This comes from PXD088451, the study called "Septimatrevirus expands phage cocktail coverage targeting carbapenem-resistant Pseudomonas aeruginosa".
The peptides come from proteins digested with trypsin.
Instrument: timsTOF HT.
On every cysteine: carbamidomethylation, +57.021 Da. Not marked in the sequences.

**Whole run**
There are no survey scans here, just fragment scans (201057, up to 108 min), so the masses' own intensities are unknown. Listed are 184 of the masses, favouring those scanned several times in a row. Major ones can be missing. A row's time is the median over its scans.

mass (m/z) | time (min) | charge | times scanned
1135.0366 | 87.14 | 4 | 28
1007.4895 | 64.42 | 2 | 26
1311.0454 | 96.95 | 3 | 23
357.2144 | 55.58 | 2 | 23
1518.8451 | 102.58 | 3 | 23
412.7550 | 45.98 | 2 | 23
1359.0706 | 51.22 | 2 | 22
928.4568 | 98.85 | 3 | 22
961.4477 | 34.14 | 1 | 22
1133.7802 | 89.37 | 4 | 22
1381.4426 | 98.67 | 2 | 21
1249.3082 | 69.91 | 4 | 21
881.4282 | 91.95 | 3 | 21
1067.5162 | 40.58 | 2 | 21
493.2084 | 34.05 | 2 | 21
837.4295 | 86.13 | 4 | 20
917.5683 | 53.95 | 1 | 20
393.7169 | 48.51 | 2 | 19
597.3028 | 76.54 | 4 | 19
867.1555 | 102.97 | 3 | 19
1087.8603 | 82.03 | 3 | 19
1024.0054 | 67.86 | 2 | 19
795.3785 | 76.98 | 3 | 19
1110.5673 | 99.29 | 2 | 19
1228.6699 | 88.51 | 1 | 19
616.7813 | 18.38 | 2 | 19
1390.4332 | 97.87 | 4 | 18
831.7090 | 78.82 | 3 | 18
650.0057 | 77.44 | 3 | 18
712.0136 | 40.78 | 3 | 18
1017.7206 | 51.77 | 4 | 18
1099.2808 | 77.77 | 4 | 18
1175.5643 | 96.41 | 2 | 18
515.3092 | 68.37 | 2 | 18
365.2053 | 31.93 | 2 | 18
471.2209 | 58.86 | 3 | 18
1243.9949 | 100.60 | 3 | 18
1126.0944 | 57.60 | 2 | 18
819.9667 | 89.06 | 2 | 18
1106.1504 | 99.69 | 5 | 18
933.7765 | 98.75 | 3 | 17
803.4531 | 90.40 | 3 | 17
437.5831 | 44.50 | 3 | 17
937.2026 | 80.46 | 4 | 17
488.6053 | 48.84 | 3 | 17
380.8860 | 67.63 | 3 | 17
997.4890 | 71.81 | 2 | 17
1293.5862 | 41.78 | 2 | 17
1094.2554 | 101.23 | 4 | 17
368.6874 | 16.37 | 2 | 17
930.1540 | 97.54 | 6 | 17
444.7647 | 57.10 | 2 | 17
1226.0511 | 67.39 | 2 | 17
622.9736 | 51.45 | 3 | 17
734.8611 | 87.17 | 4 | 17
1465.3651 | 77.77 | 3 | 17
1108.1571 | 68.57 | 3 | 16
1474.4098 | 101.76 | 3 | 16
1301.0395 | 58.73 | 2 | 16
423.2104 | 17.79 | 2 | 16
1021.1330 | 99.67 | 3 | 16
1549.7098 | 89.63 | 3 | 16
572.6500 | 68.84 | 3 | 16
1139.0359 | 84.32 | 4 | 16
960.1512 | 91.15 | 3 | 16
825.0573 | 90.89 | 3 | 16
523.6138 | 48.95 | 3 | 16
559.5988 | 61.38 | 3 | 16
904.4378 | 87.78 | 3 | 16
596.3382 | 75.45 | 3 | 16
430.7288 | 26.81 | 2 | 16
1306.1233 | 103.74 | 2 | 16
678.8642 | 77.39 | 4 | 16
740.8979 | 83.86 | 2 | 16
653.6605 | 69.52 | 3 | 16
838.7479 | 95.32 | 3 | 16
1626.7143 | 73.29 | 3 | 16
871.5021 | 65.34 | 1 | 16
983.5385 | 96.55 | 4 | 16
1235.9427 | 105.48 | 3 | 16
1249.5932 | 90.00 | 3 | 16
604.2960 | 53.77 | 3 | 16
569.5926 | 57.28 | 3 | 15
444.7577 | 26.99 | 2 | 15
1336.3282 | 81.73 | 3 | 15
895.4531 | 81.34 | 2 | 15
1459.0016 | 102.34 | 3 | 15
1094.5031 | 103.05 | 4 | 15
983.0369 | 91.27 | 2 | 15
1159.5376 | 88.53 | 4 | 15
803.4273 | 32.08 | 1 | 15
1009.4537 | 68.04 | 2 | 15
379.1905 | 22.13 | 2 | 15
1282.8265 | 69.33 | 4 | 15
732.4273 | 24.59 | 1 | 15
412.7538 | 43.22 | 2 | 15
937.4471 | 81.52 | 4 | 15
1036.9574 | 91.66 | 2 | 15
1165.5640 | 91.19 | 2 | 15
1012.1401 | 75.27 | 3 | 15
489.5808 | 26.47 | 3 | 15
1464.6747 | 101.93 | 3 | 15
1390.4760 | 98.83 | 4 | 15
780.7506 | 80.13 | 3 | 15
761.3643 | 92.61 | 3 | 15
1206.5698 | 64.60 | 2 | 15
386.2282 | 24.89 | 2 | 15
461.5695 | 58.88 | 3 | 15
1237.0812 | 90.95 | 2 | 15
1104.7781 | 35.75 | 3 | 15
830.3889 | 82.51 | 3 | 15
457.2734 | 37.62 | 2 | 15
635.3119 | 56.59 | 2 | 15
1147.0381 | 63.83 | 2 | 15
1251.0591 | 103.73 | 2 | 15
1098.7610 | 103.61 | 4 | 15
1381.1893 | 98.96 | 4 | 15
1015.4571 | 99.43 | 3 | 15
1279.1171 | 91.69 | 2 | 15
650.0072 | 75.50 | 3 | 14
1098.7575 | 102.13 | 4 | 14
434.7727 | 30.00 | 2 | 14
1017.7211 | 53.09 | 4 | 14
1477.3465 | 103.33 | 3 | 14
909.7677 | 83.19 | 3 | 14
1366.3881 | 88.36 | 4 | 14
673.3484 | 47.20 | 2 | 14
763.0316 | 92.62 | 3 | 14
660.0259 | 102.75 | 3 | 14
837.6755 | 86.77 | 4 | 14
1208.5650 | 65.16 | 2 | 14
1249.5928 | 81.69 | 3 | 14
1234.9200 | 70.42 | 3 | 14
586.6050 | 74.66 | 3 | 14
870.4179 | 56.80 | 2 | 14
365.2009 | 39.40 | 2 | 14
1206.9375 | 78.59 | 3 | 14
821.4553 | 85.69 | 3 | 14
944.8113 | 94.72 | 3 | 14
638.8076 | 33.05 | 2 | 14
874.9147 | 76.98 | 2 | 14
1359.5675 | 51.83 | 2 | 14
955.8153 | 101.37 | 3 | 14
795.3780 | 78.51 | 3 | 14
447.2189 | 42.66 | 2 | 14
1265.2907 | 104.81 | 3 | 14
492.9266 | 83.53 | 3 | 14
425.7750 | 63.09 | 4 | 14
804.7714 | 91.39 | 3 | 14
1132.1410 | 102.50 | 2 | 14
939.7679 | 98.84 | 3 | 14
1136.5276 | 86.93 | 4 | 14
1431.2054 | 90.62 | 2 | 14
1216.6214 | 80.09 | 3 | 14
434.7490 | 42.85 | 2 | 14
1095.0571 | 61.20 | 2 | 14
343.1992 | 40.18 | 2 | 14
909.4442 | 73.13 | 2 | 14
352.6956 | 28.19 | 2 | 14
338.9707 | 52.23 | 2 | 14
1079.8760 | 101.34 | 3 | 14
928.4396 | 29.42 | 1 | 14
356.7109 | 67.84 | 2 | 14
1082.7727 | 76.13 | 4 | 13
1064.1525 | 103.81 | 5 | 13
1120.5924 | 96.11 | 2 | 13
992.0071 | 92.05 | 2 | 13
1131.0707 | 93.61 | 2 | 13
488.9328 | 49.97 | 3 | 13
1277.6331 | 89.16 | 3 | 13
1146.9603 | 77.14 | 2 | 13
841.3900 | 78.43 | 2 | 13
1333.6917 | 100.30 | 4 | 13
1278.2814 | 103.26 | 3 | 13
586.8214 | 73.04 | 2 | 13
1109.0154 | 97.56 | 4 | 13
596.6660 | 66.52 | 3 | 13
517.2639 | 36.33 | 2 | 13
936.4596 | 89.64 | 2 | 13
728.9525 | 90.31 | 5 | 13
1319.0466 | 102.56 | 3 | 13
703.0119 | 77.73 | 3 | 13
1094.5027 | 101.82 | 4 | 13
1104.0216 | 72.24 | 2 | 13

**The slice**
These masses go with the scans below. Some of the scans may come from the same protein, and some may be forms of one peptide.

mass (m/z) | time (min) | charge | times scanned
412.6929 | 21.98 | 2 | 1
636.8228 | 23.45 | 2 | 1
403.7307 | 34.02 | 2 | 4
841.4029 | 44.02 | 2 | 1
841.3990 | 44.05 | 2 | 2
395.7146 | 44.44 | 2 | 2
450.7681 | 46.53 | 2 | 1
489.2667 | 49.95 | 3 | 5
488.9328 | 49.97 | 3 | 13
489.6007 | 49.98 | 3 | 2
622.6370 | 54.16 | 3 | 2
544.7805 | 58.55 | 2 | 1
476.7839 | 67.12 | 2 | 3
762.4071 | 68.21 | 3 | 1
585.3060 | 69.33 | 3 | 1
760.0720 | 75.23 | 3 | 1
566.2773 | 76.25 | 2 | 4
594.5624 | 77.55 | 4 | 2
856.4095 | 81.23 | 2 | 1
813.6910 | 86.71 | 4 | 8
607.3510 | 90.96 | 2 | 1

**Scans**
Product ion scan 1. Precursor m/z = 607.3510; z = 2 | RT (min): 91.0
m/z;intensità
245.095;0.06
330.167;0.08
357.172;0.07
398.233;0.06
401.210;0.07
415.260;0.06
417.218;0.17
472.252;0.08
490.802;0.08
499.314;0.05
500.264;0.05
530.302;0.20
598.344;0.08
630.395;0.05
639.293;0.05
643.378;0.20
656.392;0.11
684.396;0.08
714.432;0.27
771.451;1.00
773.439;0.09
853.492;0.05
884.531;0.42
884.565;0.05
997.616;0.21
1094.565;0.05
Identified fragments:
417.218  y4
530.302  y5
643.378  y6
714.432  y7
771.451  y8
884.531  y9
997.616  y10
499.314  y10++
330.167  b3
500.264  b5
684.396  b7
490.802  y10-NH3++
598.344  prec-H2O++
Peptide: DTLLGALLGQGR
How sure: 99%
Not ruled out: none

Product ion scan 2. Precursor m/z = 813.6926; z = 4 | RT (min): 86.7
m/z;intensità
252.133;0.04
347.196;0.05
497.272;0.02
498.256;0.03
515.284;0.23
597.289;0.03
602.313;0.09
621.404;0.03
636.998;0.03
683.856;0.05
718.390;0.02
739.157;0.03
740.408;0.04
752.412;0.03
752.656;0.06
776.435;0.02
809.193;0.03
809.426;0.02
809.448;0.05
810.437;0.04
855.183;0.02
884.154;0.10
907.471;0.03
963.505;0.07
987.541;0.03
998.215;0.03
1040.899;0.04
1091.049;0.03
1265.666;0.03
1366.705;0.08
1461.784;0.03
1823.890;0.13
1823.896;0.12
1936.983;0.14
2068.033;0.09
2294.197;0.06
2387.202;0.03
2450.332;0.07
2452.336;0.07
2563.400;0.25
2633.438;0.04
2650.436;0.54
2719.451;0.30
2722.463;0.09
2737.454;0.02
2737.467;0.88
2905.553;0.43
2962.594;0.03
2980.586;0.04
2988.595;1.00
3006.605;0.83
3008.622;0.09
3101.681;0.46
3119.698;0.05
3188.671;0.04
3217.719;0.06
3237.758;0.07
Identified fragments: none
Peptide: unknown

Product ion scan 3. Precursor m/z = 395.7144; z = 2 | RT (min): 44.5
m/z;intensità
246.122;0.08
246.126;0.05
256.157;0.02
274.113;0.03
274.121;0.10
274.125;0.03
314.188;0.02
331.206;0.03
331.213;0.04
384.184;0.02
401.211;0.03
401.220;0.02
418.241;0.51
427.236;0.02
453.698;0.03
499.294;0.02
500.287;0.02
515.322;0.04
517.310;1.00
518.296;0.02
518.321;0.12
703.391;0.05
Identified fragments:
331.206  y3
418.241  y4
517.310  y5
703.391  y6
274.121  b2
401.211  y4-NH3
499.294  y5-H2O
500.287  y5-NH3
246.122  a2
Peptide: SWVSVGR
How sure: 99%
Not ruled out: none

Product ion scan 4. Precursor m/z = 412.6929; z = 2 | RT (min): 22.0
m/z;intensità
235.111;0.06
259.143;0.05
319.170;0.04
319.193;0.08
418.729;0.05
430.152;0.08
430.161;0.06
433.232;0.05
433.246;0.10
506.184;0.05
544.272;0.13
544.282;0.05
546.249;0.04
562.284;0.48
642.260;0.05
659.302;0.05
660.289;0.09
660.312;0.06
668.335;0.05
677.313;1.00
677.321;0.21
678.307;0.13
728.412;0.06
Identified fragments:
319.193  y3
433.246  y4
562.284  y5
677.313  y6
506.184  b4
544.272  y5-H2O
659.302  y6-H2O
660.289  y6-NH3
235.111  a2
Peptide: FDENATK
How sure: 98%
Not ruled out: none

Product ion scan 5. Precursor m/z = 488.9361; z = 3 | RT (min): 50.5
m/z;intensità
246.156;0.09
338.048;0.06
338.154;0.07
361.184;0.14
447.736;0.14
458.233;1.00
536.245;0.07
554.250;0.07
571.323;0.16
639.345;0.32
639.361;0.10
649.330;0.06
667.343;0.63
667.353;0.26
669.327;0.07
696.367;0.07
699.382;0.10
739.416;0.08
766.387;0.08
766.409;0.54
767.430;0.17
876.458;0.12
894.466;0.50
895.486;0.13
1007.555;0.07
Identified fragments:
766.409  y6
894.466  y8
447.736  y8++
1007.555  y9
458.233  b5
571.323  b6
699.382  b8
876.458  y8-H2O
Peptide: SGQGKIGANSVYKR
How sure: 60%
Not ruled out: none

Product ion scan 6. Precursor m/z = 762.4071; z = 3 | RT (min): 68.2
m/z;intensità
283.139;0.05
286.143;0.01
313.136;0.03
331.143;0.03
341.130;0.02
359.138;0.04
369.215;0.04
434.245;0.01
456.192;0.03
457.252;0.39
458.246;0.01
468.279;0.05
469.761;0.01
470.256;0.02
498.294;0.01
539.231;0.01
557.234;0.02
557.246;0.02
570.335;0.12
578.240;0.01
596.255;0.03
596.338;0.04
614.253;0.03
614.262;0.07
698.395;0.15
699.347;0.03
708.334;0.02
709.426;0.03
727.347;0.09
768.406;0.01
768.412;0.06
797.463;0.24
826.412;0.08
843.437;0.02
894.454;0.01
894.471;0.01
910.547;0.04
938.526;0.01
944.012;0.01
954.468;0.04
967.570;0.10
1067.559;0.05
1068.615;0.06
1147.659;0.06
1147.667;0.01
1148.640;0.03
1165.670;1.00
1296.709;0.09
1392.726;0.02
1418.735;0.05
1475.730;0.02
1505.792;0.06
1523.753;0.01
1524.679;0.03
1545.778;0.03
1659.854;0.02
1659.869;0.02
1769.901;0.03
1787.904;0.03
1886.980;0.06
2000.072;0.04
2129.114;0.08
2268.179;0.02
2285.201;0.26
Identified fragments:
470.256  y4
768.412  y7
434.245  y8++
938.526  y9
469.761  y9++
1475.730  y14
1659.854  y16
1787.904  y17
894.454  y17++
1886.980  y18
944.012  y18++
2000.072  y19
2129.114  y20
286.143  b3
498.294  b5
1418.735  b14
1148.640  y11-H2O
1769.901  y17-H2O
843.437  b17-NH3++
2285.201  prec
Peptide: GVELVQLAHGN[Deamidated]DLAVANIHASR
How sure: 80%
Not ruled out: none

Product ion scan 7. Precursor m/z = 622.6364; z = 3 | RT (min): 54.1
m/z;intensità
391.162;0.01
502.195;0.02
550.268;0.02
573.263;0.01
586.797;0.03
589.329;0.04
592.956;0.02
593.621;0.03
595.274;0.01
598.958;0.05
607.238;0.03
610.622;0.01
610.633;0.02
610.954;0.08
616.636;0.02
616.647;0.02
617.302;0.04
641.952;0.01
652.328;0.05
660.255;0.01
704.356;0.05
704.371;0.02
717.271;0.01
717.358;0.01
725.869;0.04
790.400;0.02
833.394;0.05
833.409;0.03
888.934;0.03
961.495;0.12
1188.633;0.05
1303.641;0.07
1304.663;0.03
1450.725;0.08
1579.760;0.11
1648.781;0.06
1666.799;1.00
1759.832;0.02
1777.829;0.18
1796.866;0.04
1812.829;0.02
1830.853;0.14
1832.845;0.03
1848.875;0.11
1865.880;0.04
Identified fragments:
589.329  y5
704.356  y6
833.394  y7
961.495  y8
1188.633  y10
1303.641  y11
652.328  y11++
1450.725  y12
725.869  y12++
1579.760  y13
1666.799  y14
598.958  y15+++
717.358  y12-NH3++
1648.781  y14-H2O
1777.829  y15-NH3
888.934  y15-H2O++
660.255  b6-H2O
573.263  b10-NH3++
616.636  prec-H2O+++
1865.880  prec
391.162  internal FDQ
Peptide: AQSEFDQVKEDSDVLR
How sure: 99%
Not ruled out: none

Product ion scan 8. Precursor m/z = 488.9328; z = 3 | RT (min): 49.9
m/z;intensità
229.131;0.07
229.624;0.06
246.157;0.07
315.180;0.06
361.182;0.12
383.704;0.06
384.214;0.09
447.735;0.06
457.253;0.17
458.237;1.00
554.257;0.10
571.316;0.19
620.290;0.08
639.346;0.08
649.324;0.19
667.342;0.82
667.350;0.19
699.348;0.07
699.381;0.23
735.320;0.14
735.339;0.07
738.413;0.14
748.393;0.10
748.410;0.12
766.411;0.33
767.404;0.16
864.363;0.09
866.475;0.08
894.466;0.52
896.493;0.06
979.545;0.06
Identified fragments: none
Peptide: no reliable match

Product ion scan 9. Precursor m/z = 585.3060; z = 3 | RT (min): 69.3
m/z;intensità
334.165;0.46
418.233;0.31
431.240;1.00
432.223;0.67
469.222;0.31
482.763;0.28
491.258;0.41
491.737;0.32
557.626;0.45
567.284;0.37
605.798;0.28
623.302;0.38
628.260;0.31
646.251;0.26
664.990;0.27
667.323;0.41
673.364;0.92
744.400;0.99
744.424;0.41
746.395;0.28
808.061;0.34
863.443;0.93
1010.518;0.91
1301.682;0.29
Identified fragments:
431.240  y3
673.364  y5
744.400  y6
667.323  b5
334.165  b5++
863.443  b7
432.223  b7++
1010.518  b8
605.798  b10++
Peptide: WLHETPVFAELQQR
How sure: 90%
Not ruled out: none

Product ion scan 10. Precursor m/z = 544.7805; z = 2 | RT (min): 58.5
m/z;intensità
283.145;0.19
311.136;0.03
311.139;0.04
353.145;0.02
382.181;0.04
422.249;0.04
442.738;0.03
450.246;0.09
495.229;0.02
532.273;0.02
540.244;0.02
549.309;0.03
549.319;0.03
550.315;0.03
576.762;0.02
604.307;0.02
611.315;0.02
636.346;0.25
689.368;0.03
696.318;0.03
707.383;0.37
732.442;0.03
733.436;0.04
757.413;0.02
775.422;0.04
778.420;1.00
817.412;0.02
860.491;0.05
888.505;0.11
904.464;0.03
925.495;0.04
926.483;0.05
Identified fragments:
450.246  y4
549.319  y5
636.346  y6
707.383  y7
778.420  y8
925.495  y9
311.139  b2
540.244  b5
689.368  y7-H2O
283.145  a2
Peptide: YFAASVGFAR
How sure: 99%
Not ruled out: none

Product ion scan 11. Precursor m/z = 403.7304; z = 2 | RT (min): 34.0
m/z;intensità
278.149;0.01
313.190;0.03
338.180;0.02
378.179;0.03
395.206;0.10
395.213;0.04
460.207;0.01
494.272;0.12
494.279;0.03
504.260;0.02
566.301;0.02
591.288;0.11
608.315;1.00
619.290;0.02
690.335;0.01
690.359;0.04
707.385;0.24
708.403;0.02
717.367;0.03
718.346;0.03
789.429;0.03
Identified fragments:
338.180  y2
395.206  y3
494.272  y4
608.315  y5
707.385  y6
313.190  b3
378.179  y3-NH3
591.288  y5-NH3
690.359  y6-NH3
395.213  prec-NH3++
Peptide: VVNVGYR
How sure: 99%
Not ruled out: none

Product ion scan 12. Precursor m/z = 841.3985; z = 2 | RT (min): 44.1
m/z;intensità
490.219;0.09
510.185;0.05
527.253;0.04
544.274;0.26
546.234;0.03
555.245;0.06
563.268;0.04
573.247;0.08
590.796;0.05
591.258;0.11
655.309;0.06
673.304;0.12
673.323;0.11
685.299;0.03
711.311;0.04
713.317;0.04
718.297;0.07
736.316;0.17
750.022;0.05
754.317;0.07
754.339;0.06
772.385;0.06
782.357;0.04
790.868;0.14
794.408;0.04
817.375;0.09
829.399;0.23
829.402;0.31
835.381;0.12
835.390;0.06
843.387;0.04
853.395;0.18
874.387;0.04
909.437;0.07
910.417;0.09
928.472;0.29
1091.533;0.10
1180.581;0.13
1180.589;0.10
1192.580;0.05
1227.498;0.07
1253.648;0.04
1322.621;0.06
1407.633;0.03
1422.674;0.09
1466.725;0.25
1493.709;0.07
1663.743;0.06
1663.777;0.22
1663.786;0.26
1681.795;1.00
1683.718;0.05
Identified fragments:
544.274  y5
673.323  y6
772.385  y7
829.402  y8
928.472  y9
1091.533  y10
1192.580  y11
1422.674  y13
1493.709  y14
490.219  b5
591.258  b6
754.317  b7
853.395  b8
910.417  b9
527.253  y5-NH3
655.309  y6-H2O
573.247  b6-H2O
736.316  b7-H2O
835.381  b8-H2O
563.268  a6
1681.795  prec
Peptide: STATETYVGVEPDANK
How sure: 99%
Not ruled out: none

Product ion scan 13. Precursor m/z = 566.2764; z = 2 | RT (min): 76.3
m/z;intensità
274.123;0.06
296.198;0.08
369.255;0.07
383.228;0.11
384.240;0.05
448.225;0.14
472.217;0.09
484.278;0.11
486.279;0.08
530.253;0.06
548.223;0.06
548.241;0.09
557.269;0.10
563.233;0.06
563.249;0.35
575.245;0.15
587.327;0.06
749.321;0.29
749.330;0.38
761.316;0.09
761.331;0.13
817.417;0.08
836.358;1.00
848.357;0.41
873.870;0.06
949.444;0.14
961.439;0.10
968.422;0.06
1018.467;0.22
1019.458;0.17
Identified fragments: none
Peptide: unknown

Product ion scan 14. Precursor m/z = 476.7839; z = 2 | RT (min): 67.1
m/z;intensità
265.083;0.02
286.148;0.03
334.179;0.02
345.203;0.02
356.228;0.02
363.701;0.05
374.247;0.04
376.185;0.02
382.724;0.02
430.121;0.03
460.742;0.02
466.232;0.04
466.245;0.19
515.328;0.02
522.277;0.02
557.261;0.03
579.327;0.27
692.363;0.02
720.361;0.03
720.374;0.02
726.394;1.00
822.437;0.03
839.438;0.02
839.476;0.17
Identified fragments:
466.245  y3
579.327  y4
726.394  y5
363.701  y5++
839.476  y6
374.247  b3
286.148  y2-NH3
822.437  y6-NH3
356.228  b3-H2O
Peptide: LLFIYQR
How sure: 98%
Not ruled out: none

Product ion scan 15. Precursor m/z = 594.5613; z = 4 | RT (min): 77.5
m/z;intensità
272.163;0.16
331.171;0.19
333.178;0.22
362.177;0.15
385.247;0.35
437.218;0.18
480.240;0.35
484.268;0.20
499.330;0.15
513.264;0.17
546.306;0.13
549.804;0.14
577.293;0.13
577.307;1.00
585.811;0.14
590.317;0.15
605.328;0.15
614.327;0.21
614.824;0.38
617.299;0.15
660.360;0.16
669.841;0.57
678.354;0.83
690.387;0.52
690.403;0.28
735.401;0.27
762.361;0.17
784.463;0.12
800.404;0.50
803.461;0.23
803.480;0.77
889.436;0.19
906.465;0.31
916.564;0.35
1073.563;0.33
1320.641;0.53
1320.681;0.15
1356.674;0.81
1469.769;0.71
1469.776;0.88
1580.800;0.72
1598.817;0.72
Identified fragments:
333.178  y3
480.240  y4
1073.563  y9
585.811  y10++
614.327  y11++
1356.674  y12
1469.769  y13
1598.817  y14
678.354  b6
906.465  b8
577.293  y10-NH3++
605.328  y11-H2O++
669.841  y12-H2O++
1580.800  y14-H2O
362.177  b3-NH3
546.306  b5-NH3
331.171  b6-NH3++
889.436  b8-NH3
Peptide: QLHLADVELEGPHTELLFGEK
How sure: 90%
Not ruled out: none
Probably co-isolated: TGLLIIPAAYR, charge 2, m/z 594.36; its peaks: b3 272.163, b4 385.247, y5 577.307, y7 803.480, y8 916.564

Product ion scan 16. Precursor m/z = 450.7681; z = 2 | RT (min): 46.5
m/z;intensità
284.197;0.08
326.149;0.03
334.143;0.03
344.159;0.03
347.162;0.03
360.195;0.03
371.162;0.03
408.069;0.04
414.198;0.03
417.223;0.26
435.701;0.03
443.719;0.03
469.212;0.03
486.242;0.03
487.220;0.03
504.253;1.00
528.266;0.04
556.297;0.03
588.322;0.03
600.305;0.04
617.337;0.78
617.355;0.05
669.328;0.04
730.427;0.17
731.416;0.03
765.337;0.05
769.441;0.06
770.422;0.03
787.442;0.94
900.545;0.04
Identified fragments:
360.195  y3
417.223  y4
504.253  y5
617.337  y6
730.427  y7
787.442  y8
284.197  b3
486.242  y5-H2O
600.305  y6-NH3
770.422  y8-NH3
Peptide: IGLLSGGQR
How sure: 99%
Not ruled out: none

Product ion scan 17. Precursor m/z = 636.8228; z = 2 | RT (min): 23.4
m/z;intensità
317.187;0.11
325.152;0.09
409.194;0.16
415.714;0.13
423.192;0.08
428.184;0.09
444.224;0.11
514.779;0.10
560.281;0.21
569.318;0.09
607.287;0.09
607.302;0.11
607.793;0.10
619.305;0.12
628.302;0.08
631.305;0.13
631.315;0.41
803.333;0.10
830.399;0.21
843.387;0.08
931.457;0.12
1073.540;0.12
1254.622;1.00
Identified fragments:
560.281  y5
631.315  y6
830.399  y8
415.714  y8++
931.457  y9
1073.540  y11
325.152  b4-NH3
628.302  prec-NH3++
Peptide: QAAATAQAQDAAR
How sure: 90%
Not ruled out: none

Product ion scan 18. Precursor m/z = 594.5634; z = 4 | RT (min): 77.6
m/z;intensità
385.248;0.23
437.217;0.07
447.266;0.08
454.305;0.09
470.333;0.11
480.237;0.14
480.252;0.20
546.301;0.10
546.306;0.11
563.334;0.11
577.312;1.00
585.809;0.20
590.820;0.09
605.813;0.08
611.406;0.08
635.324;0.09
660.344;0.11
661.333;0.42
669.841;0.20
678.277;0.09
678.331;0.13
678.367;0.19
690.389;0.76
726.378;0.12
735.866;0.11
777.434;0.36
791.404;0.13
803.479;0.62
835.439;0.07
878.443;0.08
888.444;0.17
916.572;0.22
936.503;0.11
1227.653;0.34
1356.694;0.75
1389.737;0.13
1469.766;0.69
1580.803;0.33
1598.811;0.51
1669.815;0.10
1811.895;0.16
The same precursor as scan 15 and at about the same time. The peaks in common include that scan's b6, y4, y10++, y12, y13 and y14.
Identified fragments:
480.252  y4
936.503  y8
585.809  y10++
1227.653  y11
1356.694  y12
1469.766  y13
1598.811  y14
563.334  b5
678.367  b6
777.434  b7
1669.815  b15
577.312  y10-NH3++
605.813  y11-NH3++
669.841  y12-H2O++
726.378  y13-H2O++
1580.803  y14-H2O
791.404  y14-NH3++
546.301  b5-NH3
660.344  b6-H2O
661.333  b6-NH3
888.444  b8-H2O
437.217  internal HLAD
Peptide: QLHLADVELEGPHTELLFGEK
How sure: 99%
Not ruled out: none

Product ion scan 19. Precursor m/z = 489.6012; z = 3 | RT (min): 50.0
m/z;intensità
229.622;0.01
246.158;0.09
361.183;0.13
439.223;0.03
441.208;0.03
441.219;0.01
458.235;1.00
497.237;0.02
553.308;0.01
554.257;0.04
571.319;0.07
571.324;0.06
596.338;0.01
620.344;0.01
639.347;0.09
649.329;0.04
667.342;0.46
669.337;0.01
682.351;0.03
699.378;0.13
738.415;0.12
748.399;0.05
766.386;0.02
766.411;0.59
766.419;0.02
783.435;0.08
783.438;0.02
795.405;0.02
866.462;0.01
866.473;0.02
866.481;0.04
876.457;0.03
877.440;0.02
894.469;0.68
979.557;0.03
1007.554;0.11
Identified fragments:
766.419  y6
1007.554  y9
458.235  b5
229.622  b5++
571.319  b6
699.378  b8
441.208  b5-NH3
553.308  b6-H2O
682.351  b8-NH3
795.405  b9-H2O
Peptide: SGQGKIGANSVYKR at M+2
How sure: 40%
Not ruled out: none

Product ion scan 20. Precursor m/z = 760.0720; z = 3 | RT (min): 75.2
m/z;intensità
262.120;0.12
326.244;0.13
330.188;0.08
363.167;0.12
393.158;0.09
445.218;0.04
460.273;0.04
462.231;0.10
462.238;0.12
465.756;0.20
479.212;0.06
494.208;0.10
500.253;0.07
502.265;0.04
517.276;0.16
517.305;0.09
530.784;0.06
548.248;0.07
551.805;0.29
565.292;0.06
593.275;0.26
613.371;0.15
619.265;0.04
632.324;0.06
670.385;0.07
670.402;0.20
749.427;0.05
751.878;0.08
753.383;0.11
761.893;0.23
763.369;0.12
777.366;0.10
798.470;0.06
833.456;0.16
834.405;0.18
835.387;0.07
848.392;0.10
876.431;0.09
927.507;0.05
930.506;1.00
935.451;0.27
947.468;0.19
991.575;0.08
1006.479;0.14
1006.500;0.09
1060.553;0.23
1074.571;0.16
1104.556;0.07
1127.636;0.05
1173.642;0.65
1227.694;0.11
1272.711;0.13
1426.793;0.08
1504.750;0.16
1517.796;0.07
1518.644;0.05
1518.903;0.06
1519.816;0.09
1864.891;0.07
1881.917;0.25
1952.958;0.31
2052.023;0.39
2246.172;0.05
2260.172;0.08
Identified fragments:
460.273  y4
517.305  y5
632.324  y6
763.369  y7
834.405  y8
935.451  y9
1006.479  y10
1881.917  y19
1952.958  y20
2052.023  y21
326.244  b3
551.805  b11++
1173.642  b12
1272.711  b13
1864.891  y19-NH3
670.402  b7-H2O
1426.793  b15-H2O
Peptide: LLVAPGHSAQQAVATAMDGLAEK
How sure: 99%
Not ruled out: none

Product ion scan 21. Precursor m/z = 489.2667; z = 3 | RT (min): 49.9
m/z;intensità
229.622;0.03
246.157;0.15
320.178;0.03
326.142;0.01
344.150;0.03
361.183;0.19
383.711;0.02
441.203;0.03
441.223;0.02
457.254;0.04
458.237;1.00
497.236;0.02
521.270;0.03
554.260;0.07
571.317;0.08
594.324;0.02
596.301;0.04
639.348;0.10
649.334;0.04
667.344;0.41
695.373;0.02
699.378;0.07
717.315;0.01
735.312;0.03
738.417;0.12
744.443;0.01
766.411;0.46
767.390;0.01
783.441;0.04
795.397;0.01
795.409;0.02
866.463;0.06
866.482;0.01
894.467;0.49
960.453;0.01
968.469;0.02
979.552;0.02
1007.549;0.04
Identified fragments: none
Peptide: no peptide assigned

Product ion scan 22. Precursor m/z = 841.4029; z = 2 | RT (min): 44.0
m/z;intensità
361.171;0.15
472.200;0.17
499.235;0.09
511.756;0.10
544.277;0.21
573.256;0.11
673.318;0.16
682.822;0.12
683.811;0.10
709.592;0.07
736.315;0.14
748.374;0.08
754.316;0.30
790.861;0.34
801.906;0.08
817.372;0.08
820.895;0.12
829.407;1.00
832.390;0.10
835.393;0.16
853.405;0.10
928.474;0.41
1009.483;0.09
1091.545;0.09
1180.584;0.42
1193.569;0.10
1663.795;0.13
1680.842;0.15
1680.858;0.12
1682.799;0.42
Same precursor as scan 12 and at about the same time. The peaks in common include scan 12's b7, b8, y5, y6, y8, y9 and y10.
Identified fragments:
544.277  y5
673.318  y6
829.407  y8
928.474  y9
1091.545  y10
361.171  b4
754.316  b7
853.405  b8
1009.483  b10
472.200  b5-H2O
573.256  b6-H2O
736.315  b7-H2O
835.393  b8-H2O
832.390  prec-H2O++
Peptide: STATETYVGVEPDANK
How sure: 90%
Not ruled out: none

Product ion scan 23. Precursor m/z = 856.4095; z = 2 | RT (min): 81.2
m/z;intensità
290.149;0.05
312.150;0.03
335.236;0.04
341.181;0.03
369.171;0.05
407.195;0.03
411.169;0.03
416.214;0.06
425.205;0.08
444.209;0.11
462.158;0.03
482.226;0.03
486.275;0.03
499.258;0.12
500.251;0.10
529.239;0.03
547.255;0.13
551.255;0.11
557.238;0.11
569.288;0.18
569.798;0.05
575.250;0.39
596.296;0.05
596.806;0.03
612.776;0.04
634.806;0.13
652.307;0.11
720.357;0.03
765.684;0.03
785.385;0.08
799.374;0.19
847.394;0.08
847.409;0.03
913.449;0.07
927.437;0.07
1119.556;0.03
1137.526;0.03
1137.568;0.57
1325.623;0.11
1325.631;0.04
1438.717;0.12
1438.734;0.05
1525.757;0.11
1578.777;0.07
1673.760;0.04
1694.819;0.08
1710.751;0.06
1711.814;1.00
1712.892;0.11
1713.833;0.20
Identified fragments:
290.149  y2
551.255  y4
652.307  y5
799.374  y6
927.437  y7
1137.568  y9
569.288  y9++
634.806  y10++
1325.631  y11
1438.717  y12
1525.757  y13
444.209  b5
575.250  b6
785.385  b8
913.449  b9
1578.777  b14
1119.556  y9-H2O
369.171  b4-H2O
557.238  b6-H2O
416.214  a5
547.255  a6
847.409  prec-H2O++
1711.814  prec
486.275  internal PLQF
Peptide: GESLGMPLQFTNFRD
How sure: 99%
Not ruled out: none

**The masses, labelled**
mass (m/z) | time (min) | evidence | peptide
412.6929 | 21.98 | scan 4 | FDENATK
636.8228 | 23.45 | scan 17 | QAAATAQAQDAAR
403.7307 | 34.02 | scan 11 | VVNVGYR
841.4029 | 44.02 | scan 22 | STATETYVGVEPDANK
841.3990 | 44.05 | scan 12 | STATETYVGVEPDANK
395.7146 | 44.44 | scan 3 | SWVSVGR
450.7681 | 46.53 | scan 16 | IGLLSGGQR
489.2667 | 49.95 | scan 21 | unknown
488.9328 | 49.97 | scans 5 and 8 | SGQGKIGANSVYKR (uncertain)
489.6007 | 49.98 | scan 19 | SGQGKIGANSVYKR at M+2 (only a guess)
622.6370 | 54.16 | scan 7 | AQSEFDQVKEDSDVLR
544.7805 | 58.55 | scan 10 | YFAASVGFAR
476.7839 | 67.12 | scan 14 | LLFIYQR
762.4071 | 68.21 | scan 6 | GVELVQLAHGN[Deamidated]DLAVANIHASR (uncertain)
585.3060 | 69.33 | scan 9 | WLHETPVFAELQQR
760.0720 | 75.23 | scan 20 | LLVAPGHSAQQAVATAMDGLAEK
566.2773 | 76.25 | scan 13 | unknown
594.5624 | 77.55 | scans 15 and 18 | QLHLADVELEGPHTELLFGEK
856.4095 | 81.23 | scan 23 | GESLGMPLQFTNFRD
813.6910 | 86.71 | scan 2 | unknown
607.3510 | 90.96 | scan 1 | DTLLGALLGQGR